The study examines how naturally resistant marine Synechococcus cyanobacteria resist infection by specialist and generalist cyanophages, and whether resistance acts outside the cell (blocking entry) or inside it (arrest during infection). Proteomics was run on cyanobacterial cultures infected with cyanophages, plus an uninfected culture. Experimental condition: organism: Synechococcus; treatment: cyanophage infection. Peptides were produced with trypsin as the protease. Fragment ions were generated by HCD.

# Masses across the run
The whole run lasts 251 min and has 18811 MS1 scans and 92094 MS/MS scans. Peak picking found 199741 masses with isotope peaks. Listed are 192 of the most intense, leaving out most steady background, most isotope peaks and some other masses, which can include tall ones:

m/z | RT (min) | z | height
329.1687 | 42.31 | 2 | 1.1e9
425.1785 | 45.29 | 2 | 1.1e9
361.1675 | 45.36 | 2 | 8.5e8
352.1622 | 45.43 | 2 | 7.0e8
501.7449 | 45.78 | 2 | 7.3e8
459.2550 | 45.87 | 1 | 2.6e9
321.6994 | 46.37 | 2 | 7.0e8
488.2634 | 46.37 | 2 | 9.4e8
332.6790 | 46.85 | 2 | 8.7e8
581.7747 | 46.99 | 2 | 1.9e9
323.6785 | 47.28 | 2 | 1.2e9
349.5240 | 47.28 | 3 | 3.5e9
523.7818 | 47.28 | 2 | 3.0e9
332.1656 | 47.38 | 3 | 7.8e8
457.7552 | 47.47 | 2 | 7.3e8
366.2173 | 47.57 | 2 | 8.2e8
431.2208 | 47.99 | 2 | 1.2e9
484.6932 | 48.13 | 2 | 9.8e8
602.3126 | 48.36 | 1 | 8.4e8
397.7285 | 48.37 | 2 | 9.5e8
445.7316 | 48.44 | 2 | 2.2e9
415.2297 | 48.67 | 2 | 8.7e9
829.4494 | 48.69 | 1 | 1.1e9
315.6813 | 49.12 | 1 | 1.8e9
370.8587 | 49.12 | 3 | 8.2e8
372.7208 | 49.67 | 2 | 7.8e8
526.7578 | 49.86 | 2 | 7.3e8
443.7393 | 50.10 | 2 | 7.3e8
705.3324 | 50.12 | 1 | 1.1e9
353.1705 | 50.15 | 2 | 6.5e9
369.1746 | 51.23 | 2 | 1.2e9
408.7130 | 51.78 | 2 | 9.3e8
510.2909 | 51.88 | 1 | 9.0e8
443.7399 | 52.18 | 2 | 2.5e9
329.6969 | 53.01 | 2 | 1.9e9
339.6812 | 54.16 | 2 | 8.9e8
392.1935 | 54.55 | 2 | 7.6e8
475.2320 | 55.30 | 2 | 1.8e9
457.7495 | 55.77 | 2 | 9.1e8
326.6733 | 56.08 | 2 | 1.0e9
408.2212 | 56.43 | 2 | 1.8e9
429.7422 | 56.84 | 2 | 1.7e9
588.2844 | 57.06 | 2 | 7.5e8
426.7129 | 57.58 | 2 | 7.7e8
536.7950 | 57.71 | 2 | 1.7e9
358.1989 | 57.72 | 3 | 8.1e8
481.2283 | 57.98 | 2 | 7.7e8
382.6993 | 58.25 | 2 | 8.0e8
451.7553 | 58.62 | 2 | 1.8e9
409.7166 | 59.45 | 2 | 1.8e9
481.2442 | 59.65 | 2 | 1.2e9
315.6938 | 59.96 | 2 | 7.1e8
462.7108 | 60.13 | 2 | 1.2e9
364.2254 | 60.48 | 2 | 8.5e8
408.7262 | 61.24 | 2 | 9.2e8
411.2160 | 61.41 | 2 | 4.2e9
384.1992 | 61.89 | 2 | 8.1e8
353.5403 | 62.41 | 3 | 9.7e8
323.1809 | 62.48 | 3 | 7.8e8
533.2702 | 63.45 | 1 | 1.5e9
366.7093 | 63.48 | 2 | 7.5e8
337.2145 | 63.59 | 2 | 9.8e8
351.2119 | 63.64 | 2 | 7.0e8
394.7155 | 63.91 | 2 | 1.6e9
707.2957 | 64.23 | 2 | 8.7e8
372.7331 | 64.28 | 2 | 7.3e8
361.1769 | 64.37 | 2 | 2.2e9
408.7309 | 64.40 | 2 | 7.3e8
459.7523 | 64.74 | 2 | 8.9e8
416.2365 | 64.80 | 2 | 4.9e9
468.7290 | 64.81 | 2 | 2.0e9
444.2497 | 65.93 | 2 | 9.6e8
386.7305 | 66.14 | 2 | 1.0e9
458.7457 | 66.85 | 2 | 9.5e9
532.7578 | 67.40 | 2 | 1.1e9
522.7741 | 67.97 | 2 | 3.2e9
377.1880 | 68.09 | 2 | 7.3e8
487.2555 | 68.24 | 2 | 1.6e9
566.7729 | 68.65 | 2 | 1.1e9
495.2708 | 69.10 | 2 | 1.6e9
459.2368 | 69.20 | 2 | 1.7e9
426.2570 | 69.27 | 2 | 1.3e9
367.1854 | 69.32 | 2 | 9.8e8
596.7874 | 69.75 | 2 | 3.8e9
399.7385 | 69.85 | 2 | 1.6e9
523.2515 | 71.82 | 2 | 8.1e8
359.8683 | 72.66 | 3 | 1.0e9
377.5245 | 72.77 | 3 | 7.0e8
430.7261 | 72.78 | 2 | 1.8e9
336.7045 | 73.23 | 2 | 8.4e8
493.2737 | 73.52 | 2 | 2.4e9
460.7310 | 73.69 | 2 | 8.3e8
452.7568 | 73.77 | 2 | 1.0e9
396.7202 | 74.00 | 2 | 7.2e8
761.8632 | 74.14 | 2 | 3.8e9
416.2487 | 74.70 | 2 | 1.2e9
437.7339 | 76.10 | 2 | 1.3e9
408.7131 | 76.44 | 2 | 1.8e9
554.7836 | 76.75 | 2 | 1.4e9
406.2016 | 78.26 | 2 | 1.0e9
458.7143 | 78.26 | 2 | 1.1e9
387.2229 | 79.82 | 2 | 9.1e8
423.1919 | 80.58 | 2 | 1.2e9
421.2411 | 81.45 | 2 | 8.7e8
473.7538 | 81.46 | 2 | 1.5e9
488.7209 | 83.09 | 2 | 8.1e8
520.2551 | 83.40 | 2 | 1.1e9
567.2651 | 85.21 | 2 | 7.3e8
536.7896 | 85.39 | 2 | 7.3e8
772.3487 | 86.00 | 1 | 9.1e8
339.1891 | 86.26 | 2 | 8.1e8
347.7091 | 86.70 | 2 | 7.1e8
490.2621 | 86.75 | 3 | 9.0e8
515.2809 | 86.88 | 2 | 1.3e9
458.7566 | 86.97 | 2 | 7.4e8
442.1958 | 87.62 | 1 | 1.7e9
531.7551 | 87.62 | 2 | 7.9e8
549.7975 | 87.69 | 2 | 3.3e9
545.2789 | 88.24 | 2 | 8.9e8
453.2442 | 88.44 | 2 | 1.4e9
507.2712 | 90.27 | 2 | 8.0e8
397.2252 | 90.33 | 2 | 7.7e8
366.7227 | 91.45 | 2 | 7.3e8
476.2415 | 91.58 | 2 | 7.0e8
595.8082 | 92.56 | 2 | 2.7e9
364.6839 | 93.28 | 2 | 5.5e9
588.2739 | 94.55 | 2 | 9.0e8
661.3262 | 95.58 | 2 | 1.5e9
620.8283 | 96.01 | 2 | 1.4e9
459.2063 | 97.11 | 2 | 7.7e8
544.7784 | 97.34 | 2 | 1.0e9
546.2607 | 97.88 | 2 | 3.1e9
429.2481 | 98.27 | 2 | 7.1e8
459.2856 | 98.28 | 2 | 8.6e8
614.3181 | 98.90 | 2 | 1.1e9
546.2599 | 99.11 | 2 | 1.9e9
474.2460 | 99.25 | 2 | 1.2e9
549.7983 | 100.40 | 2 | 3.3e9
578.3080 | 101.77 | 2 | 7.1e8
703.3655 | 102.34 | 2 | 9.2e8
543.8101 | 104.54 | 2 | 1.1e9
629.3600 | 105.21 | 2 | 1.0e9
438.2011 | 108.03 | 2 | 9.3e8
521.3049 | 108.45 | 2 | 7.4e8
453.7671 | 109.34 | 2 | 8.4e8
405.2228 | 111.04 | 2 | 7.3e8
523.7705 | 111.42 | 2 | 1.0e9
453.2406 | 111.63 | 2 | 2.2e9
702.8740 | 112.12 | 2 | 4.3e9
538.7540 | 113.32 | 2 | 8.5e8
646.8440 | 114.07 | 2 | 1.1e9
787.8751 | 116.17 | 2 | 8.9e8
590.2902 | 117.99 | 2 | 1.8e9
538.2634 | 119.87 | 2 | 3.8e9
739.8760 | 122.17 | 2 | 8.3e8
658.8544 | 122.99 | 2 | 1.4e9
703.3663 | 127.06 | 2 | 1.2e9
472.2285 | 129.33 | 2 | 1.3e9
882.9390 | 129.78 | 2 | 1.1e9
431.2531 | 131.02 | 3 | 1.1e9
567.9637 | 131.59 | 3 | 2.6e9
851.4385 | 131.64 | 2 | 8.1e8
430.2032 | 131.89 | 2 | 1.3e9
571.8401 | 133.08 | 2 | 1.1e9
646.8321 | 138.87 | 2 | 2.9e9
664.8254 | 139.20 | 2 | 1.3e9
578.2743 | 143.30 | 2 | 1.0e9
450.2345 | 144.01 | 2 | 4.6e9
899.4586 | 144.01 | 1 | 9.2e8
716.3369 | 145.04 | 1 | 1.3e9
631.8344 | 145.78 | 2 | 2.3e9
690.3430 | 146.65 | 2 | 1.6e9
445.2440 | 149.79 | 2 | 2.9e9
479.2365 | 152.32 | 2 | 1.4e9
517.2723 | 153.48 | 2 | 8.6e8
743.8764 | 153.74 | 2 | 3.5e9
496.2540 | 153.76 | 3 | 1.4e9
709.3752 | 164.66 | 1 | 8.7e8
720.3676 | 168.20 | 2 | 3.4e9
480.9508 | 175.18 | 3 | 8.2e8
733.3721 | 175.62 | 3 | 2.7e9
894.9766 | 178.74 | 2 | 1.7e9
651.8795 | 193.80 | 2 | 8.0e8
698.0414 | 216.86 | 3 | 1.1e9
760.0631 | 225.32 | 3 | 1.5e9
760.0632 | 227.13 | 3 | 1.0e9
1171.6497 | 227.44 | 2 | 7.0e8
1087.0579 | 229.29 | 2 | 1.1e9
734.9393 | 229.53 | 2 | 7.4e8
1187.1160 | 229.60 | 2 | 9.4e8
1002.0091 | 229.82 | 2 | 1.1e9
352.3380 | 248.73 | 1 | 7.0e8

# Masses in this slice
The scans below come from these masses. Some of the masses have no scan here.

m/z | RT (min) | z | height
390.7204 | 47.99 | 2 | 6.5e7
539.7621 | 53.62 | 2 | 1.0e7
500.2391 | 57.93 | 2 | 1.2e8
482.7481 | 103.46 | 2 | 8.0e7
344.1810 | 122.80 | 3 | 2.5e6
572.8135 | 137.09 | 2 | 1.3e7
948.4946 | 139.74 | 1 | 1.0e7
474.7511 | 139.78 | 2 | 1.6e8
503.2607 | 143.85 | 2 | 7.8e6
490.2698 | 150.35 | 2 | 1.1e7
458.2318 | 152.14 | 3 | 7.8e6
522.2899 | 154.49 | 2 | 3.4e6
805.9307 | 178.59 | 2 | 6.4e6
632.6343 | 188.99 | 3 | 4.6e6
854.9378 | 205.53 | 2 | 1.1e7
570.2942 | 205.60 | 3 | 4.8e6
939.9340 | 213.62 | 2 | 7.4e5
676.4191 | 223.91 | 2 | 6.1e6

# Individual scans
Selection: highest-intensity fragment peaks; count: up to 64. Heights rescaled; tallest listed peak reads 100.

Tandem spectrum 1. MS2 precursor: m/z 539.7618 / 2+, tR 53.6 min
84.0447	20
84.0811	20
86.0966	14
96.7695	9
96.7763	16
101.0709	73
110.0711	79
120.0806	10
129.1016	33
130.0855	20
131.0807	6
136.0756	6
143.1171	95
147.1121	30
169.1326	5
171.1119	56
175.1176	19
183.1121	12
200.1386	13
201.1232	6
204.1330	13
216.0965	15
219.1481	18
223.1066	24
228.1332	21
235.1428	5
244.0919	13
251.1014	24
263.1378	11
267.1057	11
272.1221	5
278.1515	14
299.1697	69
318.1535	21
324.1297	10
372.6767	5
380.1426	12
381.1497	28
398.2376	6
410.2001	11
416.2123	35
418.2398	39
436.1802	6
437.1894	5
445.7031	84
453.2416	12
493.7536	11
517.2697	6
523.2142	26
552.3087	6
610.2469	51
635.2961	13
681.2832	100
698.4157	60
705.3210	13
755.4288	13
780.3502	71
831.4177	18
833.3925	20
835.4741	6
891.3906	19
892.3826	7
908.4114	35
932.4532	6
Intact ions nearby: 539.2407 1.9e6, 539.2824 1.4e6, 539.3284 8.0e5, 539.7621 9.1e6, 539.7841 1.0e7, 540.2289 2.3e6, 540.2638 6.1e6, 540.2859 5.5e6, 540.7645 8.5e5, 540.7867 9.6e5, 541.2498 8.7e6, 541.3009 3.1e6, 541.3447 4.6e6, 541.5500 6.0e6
Leading candidate: AVQVASSC[+57.0215]EK
How sure: secure, 99%
Identified fragments: 147.1121 = y1 | 436.1802 = y3 | 523.2142 = y4 | 610.2469 = y5 | 681.2832 = y6 | 780.3502 = y7 | 908.4114 = y8 | 171.1119 = b2 | 299.1697 = b3 | 398.2376 = b4 | 129.1016 = y1-H2O | 130.0855 = y1-NH3 | 891.3906 = y8-NH3 | 445.7031 = y8-H2O++ | 143.1171 = a2 | 200.1386 = int(VQ-CO) | 228.1332 = int(VQ) | 84.0447 = immonium E-H2O | 84.0811 = immonium K-NH3 | 101.0709 = immonium Q

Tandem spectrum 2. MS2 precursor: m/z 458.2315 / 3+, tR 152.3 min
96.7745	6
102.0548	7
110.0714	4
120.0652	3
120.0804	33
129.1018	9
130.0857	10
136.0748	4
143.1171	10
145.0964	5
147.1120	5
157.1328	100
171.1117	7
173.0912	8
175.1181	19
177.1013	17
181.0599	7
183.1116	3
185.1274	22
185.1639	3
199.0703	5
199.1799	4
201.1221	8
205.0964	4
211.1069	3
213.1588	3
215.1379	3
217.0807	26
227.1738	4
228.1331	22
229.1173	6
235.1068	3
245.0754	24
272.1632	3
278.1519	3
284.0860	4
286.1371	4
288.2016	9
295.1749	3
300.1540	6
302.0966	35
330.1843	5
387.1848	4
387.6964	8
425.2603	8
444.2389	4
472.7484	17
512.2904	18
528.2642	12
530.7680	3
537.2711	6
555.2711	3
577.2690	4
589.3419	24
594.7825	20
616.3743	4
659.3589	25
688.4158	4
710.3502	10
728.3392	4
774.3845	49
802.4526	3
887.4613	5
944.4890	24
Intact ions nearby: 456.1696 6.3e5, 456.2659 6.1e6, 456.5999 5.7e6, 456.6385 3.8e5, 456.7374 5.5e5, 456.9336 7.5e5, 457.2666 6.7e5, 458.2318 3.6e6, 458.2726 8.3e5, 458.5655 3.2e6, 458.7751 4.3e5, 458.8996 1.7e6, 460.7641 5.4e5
Leading candidate: AIDEGLDFSHLR
How sure: uncertain, 50%
Could also be: ALDEGLDFSHLR, uncertain, 50%
Leucine and isoleucine cannot be told apart here.
Identified fragments, assuming the first: 175.1181 = y1 | 288.2016 = y2 | 425.2603 = y3 | 512.2904 = y4 | 659.3589 = y5 | 330.1843 = y5++ | 774.3845 = y6 | 387.6964 = y6++ | 887.4613 = y7 | 444.2389 = y7++ | 944.4890 = y8 | 472.7484 = y8++ | 537.2711 = y9++ | 594.7825 = y10++ | 185.1274 = b2 | 300.1540 = b3 | 528.2642 = y9-H2O++ | 157.1328 = a2 | 143.1171 = int(GL-CO) | 171.1117 = int(GL) | 201.1221 = int(ID-CO) | 217.0807 = int(DE-CO) | 229.1173 = int(ID) | 235.1068 = int(FS) | 245.0754 = int(DE) | 284.0860 = int(DEG-H2O) | 286.1371 = int(GLD) | 302.0966 = int(DEG) | 102.0548 = immonium E | 110.0714 = immonium H | 120.0804 = immonium F

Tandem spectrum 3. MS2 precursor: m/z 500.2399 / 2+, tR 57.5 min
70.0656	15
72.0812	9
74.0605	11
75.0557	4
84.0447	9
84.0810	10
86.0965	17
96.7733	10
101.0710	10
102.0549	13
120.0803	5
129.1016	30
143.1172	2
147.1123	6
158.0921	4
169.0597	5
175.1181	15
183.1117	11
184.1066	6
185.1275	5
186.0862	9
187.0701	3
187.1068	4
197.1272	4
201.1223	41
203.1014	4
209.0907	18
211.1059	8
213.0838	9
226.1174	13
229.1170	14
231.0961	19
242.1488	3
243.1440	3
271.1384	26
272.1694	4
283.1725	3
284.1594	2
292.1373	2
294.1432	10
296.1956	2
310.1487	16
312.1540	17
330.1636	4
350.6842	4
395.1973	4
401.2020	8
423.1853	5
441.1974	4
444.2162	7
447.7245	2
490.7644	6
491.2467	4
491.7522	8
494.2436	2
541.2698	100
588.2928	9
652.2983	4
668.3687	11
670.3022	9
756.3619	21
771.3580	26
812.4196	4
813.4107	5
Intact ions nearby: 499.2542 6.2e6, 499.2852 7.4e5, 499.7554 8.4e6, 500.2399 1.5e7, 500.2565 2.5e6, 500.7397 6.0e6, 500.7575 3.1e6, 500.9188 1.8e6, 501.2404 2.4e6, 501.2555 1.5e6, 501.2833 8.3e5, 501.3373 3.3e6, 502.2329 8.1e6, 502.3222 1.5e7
Leading candidate: unknown

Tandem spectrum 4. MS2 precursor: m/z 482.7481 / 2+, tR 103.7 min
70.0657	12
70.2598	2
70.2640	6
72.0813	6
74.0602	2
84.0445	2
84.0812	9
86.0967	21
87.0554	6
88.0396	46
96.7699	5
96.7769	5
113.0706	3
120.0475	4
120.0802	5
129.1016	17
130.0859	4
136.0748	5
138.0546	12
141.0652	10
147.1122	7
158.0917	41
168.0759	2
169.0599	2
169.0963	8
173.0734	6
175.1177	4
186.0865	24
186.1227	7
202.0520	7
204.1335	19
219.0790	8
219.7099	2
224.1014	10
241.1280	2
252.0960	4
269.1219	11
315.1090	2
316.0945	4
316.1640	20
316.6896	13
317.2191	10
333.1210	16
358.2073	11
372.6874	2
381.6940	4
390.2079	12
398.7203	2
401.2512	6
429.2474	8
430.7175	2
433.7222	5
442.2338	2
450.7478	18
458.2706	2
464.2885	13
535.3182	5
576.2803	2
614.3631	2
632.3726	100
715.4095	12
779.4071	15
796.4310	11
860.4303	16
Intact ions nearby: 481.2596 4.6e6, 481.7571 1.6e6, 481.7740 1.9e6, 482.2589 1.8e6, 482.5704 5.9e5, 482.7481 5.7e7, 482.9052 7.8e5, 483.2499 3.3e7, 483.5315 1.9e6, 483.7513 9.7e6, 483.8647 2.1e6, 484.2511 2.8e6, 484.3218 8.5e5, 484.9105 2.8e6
Leading candidate: NAM[+15.9949]PAFLGK
How sure: secure, 99%
Identified fragments: 147.1122 = y1 | 204.1335 = y2 | 317.2191 = y3 | 464.2885 = y4 | 535.3182 = y5 | 632.3726 = y6 | 316.6896 = y6++ | 779.4071 = y7 | 390.2079 = y7++ | 186.0865 = b2 | 333.1210 = b3 | 129.1016 = y1-H2O | 130.0859 = y1-NH3 | 186.1227 = y2-H2O | 715.4095 = y7-CH4SO | 358.2073 = y7-CH4SO++ | 381.6940 = y7-NH3++ | 168.0759 = b2-H2O | 169.0599 = b2-NH3 | 269.1219 = b3-CH4SO | 315.1090 = b3-H2O | 316.0945 = b3-NH3 | 87.0554 = a1 | 158.0917 = a2 | 450.7478 = prec-CH4SO++ | 169.0963 = int(PA) | 219.0790 = int(AM[+15.9949]) | 316.1640 = int(PAF) | 429.2474 = int(PAFL) | 70.0657 = immonium P | 84.0812 = immonium K-NH3 | 86.0967 = immonium L/I | 120.0802 = immonium F

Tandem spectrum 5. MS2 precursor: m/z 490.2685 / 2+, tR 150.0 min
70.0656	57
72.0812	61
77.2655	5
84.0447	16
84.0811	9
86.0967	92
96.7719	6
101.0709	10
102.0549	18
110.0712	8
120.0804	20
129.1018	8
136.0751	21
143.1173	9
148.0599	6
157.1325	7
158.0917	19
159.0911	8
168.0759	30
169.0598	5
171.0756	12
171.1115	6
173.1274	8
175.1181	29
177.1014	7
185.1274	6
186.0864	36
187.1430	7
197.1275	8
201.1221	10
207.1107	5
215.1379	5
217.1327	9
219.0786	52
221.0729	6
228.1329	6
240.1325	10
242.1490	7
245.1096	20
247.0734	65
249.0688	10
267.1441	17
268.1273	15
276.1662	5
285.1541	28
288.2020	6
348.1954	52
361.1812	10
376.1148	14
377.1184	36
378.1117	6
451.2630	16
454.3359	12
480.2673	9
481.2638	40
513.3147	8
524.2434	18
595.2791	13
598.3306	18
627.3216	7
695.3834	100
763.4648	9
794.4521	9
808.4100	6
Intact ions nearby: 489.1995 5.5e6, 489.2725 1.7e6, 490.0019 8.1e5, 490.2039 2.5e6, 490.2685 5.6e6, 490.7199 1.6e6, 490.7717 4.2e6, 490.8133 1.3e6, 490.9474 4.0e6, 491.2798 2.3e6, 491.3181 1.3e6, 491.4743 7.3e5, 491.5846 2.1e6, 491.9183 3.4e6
Leading candidate: QGVPFYLR
How sure: secure, 99%
Identified fragments: 175.1181 = y1 | 288.2020 = y2 | 451.2630 = y3 | 598.3306 = y4 | 695.3834 = y5 | 348.1954 = y5++ | 794.4521 = y6 | 186.0864 = b2 | 285.1541 = b3 | 168.0759 = b2-H2O | 169.0598 = b2-NH3 | 267.1441 = b3-H2O | 268.1273 = b3-NH3 | 101.0709 = a1 | 158.0917 = a2 | 481.2638 = prec-H2O++ | 197.1275 = int(VP) | 70.0656 = immonium P | 72.0812 = immonium V | 84.0447 = immonium Q-NH3 | 86.0967 = immonium L/I | 120.0804 = immonium F | 136.0751 = immonium Y

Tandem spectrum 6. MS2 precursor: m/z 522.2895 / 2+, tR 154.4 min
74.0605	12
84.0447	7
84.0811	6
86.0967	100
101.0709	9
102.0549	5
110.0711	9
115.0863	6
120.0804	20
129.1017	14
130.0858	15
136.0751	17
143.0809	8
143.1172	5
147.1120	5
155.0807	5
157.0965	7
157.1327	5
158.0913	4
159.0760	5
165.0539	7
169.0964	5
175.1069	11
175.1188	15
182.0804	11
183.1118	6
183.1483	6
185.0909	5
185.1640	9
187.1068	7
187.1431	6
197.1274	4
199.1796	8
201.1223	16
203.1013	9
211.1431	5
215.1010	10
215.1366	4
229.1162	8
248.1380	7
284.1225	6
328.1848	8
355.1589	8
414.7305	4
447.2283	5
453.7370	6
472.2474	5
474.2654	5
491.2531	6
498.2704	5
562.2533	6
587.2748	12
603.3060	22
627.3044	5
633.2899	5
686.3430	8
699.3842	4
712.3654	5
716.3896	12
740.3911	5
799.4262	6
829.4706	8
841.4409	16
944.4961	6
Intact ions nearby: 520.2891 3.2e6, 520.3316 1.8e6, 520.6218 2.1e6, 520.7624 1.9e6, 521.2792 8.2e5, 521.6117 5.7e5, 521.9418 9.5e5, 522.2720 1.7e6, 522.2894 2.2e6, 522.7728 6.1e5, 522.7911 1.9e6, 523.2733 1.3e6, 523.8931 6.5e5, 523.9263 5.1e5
Leading candidate: VDLIEEVAR
How sure: probable, 95%
Identified fragments: 175.1188 = y1 | 474.2654 = y4 | 603.3060 = y5 | 716.3896 = y6 | 829.4706 = y7 | 944.4961 = y8 | 215.1010 = b2 | 328.1848 = b3 | 158.0913 = y1-NH3 | 187.1068 = a2 | 84.0447 = immonium E-H2O | 86.0967 = immonium L/I | 102.0549 = immonium E

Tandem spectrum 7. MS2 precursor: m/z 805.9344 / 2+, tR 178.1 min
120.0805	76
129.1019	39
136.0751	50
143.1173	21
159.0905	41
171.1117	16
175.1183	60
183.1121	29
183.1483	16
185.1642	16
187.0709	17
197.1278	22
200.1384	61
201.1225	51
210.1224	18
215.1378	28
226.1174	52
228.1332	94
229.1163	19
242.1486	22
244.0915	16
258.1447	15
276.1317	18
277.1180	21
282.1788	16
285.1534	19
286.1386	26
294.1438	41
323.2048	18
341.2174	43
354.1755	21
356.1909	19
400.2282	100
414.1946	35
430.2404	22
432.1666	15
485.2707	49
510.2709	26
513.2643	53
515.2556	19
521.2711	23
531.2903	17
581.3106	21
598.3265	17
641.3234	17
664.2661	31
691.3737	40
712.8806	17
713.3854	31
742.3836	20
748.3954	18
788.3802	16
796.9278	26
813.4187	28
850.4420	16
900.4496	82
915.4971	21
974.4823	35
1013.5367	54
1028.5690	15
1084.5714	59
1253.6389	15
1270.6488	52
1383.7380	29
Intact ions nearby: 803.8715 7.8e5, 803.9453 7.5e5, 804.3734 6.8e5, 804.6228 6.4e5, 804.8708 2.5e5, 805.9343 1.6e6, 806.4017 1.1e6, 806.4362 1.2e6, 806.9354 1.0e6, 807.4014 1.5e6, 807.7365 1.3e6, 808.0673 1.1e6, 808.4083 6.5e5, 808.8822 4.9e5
Leading candidate: QVIWAISAQVDPQR
How sure: secure, 99%
Identified fragments: 175.1183 = y1 | 400.2282 = y3 | 515.2556 = y4 | 742.3836 = y6 | 813.4187 = y7 | 900.4496 = y8 | 1013.5367 = y9 | 1084.5714 = y10 | 1270.6488 = y11 | 1383.7380 = y12 | 228.1332 = b2 | 341.2174 = b3 | 210.1224 = b2-H2O | 323.2048 = b3-H2O | 510.2709 = b4-NH3 | 581.3106 = b5-NH3 | 200.1384 = a2 | 796.9278 = prec-H2O++ | 183.1121 = int(IS-H2O) | 201.1225 = int(IS) | 226.1174 = int(PQ) | 414.1946 = int(AQVD) | 159.0905 = immonium W

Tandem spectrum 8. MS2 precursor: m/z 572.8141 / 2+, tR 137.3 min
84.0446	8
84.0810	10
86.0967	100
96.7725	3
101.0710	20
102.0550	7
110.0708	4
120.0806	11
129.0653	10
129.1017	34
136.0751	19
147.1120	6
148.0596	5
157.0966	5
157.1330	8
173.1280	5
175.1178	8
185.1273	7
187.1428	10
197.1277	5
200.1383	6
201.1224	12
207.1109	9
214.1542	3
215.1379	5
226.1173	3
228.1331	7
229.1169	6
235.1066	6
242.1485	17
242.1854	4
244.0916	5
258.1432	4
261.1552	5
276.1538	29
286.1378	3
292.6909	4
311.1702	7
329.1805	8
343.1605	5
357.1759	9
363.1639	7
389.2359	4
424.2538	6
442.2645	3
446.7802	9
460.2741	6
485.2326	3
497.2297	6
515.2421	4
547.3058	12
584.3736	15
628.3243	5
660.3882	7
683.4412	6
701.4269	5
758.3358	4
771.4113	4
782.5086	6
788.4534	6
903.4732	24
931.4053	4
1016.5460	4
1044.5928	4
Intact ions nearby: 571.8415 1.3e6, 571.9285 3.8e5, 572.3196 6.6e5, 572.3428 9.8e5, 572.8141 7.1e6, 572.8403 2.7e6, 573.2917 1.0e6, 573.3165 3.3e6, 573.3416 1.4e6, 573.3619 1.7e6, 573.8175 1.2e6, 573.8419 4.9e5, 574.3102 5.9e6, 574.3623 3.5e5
Leading candidate: GAIDQLSALKE
How sure: secure, 99%
Identified fragments: 148.0596 = y1 | 276.1538 = y2 | 389.2359 = y3 | 460.2741 = y4 | 547.3058 = y5 | 660.3882 = y6 | 788.4534 = y7 | 903.4732 = y8 | 129.0653 = b2 | 242.1485 = b3 | 357.1759 = b4 | 485.2326 = b5 | 258.1432 = y2-H2O | 442.2645 = y4-H2O | 101.0710 = a2 | 214.1542 = a3 | 329.1805 = a4 | 157.1330 = int(AI-CO) | 173.1280 = int(LS-CO) | 185.1273 = int(AI) | 201.1224 = int(LS) | 229.1169 = int(ID) | 242.1854 = int(LK) | 244.0916 = int(DQ) | 84.0446 = immonium E-H2O | 84.0810 = immonium K-NH3 | 86.0967 = immonium L/I | 102.0550 = immonium E

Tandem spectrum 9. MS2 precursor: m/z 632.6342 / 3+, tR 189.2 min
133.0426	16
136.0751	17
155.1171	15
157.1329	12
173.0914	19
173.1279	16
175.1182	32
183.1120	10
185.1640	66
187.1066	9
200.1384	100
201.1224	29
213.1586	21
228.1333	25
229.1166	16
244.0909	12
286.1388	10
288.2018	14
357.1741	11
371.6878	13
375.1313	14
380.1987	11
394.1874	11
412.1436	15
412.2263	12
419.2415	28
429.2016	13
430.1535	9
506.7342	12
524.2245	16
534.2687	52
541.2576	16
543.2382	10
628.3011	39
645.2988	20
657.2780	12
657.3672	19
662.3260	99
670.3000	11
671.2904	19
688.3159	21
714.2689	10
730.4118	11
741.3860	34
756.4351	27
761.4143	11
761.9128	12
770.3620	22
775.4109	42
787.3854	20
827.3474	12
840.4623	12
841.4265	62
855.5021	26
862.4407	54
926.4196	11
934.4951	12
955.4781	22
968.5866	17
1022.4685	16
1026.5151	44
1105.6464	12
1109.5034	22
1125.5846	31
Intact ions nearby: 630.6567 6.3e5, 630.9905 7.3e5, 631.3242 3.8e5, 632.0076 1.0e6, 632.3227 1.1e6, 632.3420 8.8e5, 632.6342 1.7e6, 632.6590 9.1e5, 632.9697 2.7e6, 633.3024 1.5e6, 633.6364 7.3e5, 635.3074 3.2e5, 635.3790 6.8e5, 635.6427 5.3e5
Leading candidate: QQHFFVSC[+57.0215]SLQDMLR
How sure: favoured, 65%
Could also be: QQHFFVSC[+57.0215]SLQDMIR, outside chance, 35%
Leucine and isoleucine cannot be told apart here.
Identified fragments, assuming the first: 175.1182 = y1 | 288.2018 = y2 | 419.2415 = y3 | 534.2687 = y4 | 662.3260 = y5 | 775.4109 = y6 | 862.4407 = y7 | 1022.4685 = y8 | 1109.5034 = y9 | 688.3159 = b5 | 787.3854 = b6 | 645.2988 = y5-NH3 | 524.2245 = b4-NH3 | 670.3000 = b5-H2O | 671.2904 = b5-NH3 | 770.3620 = b6-NH3 | 429.2016 = b7-NH3++ | 357.1741 = int(LQD) | 375.1313 = int(QDM) | 133.0426 = immonium C(cam)

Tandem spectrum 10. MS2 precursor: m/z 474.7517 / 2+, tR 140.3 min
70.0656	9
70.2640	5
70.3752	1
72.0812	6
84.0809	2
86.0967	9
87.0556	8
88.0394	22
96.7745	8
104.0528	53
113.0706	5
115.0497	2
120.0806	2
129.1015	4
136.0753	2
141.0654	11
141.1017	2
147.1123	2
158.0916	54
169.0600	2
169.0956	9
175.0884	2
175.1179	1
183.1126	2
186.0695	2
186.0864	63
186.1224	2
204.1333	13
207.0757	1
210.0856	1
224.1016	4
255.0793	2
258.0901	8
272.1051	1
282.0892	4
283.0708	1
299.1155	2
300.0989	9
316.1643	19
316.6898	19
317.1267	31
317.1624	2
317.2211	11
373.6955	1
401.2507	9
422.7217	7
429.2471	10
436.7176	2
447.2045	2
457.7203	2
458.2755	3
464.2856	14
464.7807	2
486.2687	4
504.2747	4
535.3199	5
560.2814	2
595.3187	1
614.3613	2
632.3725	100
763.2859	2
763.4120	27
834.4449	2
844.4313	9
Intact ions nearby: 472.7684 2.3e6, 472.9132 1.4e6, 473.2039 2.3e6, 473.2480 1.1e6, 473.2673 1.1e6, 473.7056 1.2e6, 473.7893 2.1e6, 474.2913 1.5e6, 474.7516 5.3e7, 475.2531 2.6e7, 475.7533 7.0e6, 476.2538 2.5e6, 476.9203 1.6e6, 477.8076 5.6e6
Relative to scan 4, this peptide measures about 15.99 Da lighter. The peaks in common include that scan's b2, y1, y2, y3, y4, y5, y6 and y6++. Moved by the same mass: that scan's b3 to 317.1267, y7 to 763.4120.
Leading candidate: NAMPAFLGK
How sure: secure, 99%
Identified fragments: 147.1123 = y1 | 204.1333 = y2 | 317.2211 = y3 | 464.2856 = y4 | 535.3199 = y5 | 632.3725 = y6 | 316.6898 = y6++ | 763.4120 = y7 | 834.4449 = y8 | 186.0864 = b2 | 317.1267 = b3 | 129.1015 = y1-H2O | 186.1224 = y2-H2O | 373.6955 = y7-NH3++ | 169.0600 = b2-NH3 | 299.1155 = b3-H2O | 300.0989 = b3-NH3 | 87.0556 = a1 | 158.0916 = a2 | 141.1017 = int(PA-CO) | 169.0956 = int(PA) | 316.1643 = int(PAF) | 429.2471 = int(PAFL) | 447.2045 = int(MPAF) | 486.2687 = int(PAFLG) | 70.0656 = immonium P | 84.0809 = immonium K-NH3 | 86.0967 = immonium L/I | 104.0528 = immonium M | 120.0806 = immonium F

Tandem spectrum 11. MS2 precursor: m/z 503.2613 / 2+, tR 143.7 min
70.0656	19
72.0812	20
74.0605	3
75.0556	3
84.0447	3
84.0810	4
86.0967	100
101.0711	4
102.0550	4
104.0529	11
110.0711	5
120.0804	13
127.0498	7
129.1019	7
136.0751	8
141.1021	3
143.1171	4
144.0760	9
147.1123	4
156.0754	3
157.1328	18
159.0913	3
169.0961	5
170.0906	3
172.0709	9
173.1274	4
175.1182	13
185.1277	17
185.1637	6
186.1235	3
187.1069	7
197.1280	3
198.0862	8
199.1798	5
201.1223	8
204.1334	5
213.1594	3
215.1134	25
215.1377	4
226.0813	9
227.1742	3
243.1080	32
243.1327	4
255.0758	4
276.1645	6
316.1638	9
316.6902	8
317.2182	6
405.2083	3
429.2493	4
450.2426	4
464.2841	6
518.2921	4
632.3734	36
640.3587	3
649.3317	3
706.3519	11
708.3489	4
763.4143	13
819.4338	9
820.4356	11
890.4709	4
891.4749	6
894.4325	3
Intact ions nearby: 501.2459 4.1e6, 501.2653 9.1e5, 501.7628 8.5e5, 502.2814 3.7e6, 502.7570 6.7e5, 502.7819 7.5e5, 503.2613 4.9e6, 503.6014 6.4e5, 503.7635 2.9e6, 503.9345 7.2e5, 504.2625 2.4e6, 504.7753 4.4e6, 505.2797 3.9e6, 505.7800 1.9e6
Compared with scan 10, the neutral mass is about 57.02 Da heavier. Shared peaks include scan 10's y1, y2, y3, y4, y6, y6++ and y7. Moved by the same mass: scan 10's b2 to 243.1080.
Leading candidate: [+57.0215]-NAMPAFLGK
How sure: favoured, 65%
Identified fragments: 147.1123 = y1 | 204.1334 = y2 | 317.2182 = y3 | 464.2841 = y4 | 632.3734 = y6 | 316.6902 = y6++ | 763.4143 = y7 | 172.0709 = b1 | 243.1080 = b2 | 129.1019 = y1-H2O | 186.1235 = y2-H2O | 187.1069 = y2-NH3 | 518.2921 = y5-NH3 | 226.0813 = b2-NH3 | 144.0760 = a1 | 215.1134 = a2 | 141.1021 = int(PA-CO) | 169.0961 = int(PA) | 316.1638 = int(PAF) | 429.2493 = int(PAFL) | 70.0656 = immonium P | 84.0810 = immonium K-NH3 | 86.0967 = immonium L/I | 104.0529 = immonium M | 120.0804 = immonium F

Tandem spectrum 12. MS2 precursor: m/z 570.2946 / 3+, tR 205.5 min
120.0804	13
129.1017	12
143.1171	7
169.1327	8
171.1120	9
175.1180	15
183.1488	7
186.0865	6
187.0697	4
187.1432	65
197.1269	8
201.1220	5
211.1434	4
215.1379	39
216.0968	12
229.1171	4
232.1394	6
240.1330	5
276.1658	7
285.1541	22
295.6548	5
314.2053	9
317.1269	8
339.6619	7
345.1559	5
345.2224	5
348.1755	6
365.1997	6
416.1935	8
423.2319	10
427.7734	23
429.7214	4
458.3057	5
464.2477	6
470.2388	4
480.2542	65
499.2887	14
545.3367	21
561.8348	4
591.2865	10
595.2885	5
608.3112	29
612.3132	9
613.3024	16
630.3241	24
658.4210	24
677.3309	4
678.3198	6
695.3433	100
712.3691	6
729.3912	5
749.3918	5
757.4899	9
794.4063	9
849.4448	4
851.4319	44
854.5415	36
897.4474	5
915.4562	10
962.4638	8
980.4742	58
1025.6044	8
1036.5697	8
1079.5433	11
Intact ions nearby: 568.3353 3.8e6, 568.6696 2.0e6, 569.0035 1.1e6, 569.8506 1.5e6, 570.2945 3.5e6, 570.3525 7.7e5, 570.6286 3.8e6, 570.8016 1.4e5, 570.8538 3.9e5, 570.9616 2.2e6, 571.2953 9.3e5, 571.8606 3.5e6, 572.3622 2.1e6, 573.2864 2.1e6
Leading candidate: TLVANMVEGVSQGFTR
How sure: secure, 99%
Identified fragments: 175.1180 = y1 | 276.1658 = y2 | 423.2319 = y3 | 480.2542 = y4 | 608.3112 = y5 | 695.3433 = y6 | 348.1755 = y6++ | 794.4063 = y7 | 851.4319 = y8 | 980.4742 = y9 | 1079.5433 = y10 | 215.1379 = b2 | 314.2053 = b3 | 499.2887 = b5 | 630.3241 = b6 | 729.3912 = b7 | 915.4562 = b9 | 591.2865 = y5-NH3 | 295.6548 = y5-H2O++ | 677.3309 = y6-H2O | 678.3198 = y6-NH3 | 339.6619 = y6-NH3++ | 962.4638 = y9-H2O | 197.1269 = b2-H2O | 612.3132 = b6-H2O | 613.3024 = b6-NH3 | 712.3691 = b7-NH3 | 897.4474 = b9-H2O | 187.1432 = a2 | 143.1171 = int(VA-CO) | 171.1120 = int(VA) | 186.0865 = int(AN) | 187.0697 = int(EG) | 201.1220 = int(VE-CO) | 216.0968 = int(SQ) | 229.1171 = int(VE) | 285.1541 = int(VAN) | 317.1269 = int(ANM) | 345.1559 = int(NMV) | 416.1935 = int(VANM) | 120.0804 = immonium F

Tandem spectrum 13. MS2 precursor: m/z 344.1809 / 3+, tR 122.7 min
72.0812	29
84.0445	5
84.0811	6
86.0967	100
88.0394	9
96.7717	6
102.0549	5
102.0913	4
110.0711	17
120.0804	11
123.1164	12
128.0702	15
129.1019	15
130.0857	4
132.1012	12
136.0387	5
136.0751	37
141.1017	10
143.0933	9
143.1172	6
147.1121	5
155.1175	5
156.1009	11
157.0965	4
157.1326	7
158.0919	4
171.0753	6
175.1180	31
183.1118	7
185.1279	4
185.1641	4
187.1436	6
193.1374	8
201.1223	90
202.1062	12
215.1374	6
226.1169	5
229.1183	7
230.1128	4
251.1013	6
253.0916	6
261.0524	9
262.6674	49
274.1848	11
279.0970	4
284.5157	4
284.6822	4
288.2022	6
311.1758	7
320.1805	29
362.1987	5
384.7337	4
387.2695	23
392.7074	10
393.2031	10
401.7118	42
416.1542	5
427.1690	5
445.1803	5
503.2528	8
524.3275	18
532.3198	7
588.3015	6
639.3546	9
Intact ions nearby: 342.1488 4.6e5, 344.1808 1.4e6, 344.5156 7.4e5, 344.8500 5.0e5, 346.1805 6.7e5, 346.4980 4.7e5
Leading candidate: DIYDHLVR
How sure: secure, 99%
Identified fragments: 175.1180 = y1 | 274.1848 = y2 | 387.2695 = y3 | 524.3275 = y4 | 262.6674 = y4++ | 639.3546 = y5 | 320.1805 = y5++ | 401.7118 = y6++ | 229.1183 = b2 | 158.0919 = y1-NH3 | 311.1758 = y5-H2O++ | 392.7074 = y6-H2O++ | 393.2031 = y6-NH3++ | 88.0394 = a1 | 201.1223 = a2 | 251.1013 = int(YD-CO) | 253.0916 = int(DH) | 279.0970 = int(YD) | 416.1542 = int(YDH) | 72.0812 = immonium V | 86.0967 = immonium L/I | 110.0711 = immonium H | 136.0751 = immonium Y

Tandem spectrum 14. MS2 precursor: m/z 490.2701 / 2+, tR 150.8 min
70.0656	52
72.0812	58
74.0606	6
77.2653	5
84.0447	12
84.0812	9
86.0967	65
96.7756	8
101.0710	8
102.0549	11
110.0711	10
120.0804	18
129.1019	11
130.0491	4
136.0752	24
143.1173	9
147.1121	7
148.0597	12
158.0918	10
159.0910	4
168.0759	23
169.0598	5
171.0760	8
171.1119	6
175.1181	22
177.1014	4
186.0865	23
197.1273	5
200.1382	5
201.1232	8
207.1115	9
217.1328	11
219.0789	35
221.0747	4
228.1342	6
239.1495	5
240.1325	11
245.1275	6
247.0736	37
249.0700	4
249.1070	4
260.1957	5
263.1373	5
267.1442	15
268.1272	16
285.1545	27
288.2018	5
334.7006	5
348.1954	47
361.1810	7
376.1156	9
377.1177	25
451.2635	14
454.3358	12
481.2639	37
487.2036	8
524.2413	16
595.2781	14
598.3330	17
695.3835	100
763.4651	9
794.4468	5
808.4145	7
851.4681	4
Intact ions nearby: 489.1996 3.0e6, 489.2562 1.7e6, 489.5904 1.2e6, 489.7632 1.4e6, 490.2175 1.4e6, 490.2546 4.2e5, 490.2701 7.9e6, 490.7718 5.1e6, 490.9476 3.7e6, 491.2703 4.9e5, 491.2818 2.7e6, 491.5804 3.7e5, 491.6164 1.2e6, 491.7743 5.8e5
Same precursor as scan 5. The peaks in common include that scan's b3, y1, y2, y3, y4, y5, y5++ and y6.
Leading candidate: QGVPFYLR
How sure: secure, 99%
Identified fragments: 175.1181 = y1 | 288.2018 = y2 | 451.2635 = y3 | 598.3330 = y4 | 695.3835 = y5 | 348.1954 = y5++ | 794.4468 = y6 | 851.4681 = y7 | 186.0865 = b2 | 285.1545 = b3 | 168.0759 = b2-H2O | 169.0598 = b2-NH3 | 267.1442 = b3-H2O | 268.1272 = b3-NH3 | 101.0710 = a1 | 158.0918 = a2 | 481.2639 = prec-H2O++ | 197.1273 = int(VP) | 217.1328 = int(PF-CO) | 245.1275 = int(PF) | 70.0656 = immonium P | 72.0812 = immonium V | 84.0447 = immonium Q-NH3 | 86.0967 = immonium L/I | 120.0804 = immonium F | 136.0752 = immonium Y

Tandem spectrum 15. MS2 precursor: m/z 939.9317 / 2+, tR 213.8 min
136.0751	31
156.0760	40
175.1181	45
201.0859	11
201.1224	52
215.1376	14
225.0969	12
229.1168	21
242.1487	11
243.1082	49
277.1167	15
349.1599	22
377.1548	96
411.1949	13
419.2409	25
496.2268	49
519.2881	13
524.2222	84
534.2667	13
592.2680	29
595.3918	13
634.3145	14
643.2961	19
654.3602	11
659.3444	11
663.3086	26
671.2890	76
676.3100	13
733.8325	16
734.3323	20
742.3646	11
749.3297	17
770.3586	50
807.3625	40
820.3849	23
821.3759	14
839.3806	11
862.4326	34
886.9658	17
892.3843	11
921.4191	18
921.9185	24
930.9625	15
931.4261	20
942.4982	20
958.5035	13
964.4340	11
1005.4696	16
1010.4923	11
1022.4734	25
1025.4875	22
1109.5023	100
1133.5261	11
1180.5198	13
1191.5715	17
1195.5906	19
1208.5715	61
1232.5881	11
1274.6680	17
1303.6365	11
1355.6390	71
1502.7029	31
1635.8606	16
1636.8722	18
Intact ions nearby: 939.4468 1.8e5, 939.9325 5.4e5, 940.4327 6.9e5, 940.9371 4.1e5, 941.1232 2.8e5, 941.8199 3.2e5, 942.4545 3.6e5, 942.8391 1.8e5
Leading candidate: [-17.0265]-QQHFFVSC[+57.0215]SLQDMLR
How sure: favoured, 65%
Could also be: [-17.0265]-QQHFFVSC[+57.0215]SLQDMIR, outside chance, 35%
Leucine and isoleucine cannot be told apart here.
Identified fragments, assuming the first: 175.1181 = y1 | 419.2409 = y3 | 534.2667 = y4 | 862.4326 = y7 | 1022.4734 = y8 | 1109.5023 = y9 | 1208.5715 = y10 | 1355.6390 = y11 | 1502.7029 = y12 | 820.3849 = y13++ | 377.1548 = b3 | 524.2222 = b4 | 671.2890 = b5 | 770.3586 = b6 | 839.3806 = b7-H2O | 349.1599 = a3 | 496.2268 = a4 | 643.2961 = a5 | 742.3646 = a6 | 201.1224 = int(SL) | 242.1487 = int(LQ)

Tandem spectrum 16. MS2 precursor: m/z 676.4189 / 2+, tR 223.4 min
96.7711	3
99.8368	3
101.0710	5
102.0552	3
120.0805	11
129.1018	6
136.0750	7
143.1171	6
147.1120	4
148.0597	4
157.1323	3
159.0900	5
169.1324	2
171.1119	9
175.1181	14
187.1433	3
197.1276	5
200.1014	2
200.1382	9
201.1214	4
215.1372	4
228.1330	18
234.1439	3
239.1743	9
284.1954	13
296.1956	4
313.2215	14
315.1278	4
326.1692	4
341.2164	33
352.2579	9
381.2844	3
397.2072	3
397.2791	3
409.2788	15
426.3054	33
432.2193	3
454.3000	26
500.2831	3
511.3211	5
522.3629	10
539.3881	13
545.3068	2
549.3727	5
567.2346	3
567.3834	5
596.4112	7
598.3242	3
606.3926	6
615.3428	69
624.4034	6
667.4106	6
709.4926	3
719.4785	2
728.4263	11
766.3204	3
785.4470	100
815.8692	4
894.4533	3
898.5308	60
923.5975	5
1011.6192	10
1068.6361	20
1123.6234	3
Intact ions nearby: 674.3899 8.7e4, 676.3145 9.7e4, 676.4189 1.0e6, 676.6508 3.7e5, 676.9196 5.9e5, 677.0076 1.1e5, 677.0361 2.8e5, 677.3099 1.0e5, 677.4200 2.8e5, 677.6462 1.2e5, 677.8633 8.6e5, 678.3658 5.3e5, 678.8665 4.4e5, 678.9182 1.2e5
Leading candidate: LGLGLLGIPTLER
How sure: secure, 99%
Identified fragments: 175.1181 = y1 | 615.3428 = y5 | 728.4263 = y6 | 785.4470 = y7 | 898.5308 = y8 | 1011.6192 = y9 | 1068.6361 = y10 | 171.1119 = b2 | 284.1954 = b3 | 341.2164 = b4 | 454.3000 = b5 | 567.3834 = b6 | 624.4034 = b7 | 500.2831 = y4-H2O | 549.3727 = b6-H2O | 606.3926 = b7-H2O | 719.4785 = b8-H2O | 143.1171 = a2 | 313.2215 = a4 | 426.3054 = a5 | 539.3881 = a6 | 596.4112 = a7 | 667.4106 = prec-H2O++ | 187.1433 = int(TL-CO) | 197.1276 = int(TL-H2O) | 215.1372 = int(TL) | 228.1330 = int(GLG) | 397.2791 = int(LGLL) | 102.0552 = immonium E

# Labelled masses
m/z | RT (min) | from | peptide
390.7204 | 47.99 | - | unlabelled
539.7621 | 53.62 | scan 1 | AVQVASSC[+57.0215]EK
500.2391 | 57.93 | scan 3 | unlabelled
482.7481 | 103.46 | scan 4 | NAM[+15.9949]PAFLGK
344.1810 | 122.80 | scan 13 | DIYDHLVR
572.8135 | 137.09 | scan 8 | GAIDQLSALKE
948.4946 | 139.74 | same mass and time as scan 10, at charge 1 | NAMPAFLGK
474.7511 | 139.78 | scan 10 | NAMPAFLGK
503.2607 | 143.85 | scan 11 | [+57.0215]-NAMPAFLGK (uncertain)
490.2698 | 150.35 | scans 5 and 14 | QGVPFYLR
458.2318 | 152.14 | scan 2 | AIDEGLDFSHLR (I or L uncertain)
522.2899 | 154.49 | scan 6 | VDLIEEVAR
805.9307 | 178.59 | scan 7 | QVIWAISAQVDPQR
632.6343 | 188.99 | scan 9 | QQHFFVSC[+57.0215]SLQDMLR (I or L uncertain)
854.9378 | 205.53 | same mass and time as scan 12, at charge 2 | TLVANMVEGVSQGFTR
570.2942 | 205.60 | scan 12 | TLVANMVEGVSQGFTR
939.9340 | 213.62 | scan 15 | [-17.0265]-QQHFFVSC[+57.0215]SLQDMLR (I or L uncertain)
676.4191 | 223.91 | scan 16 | LGLGLLGIPTLER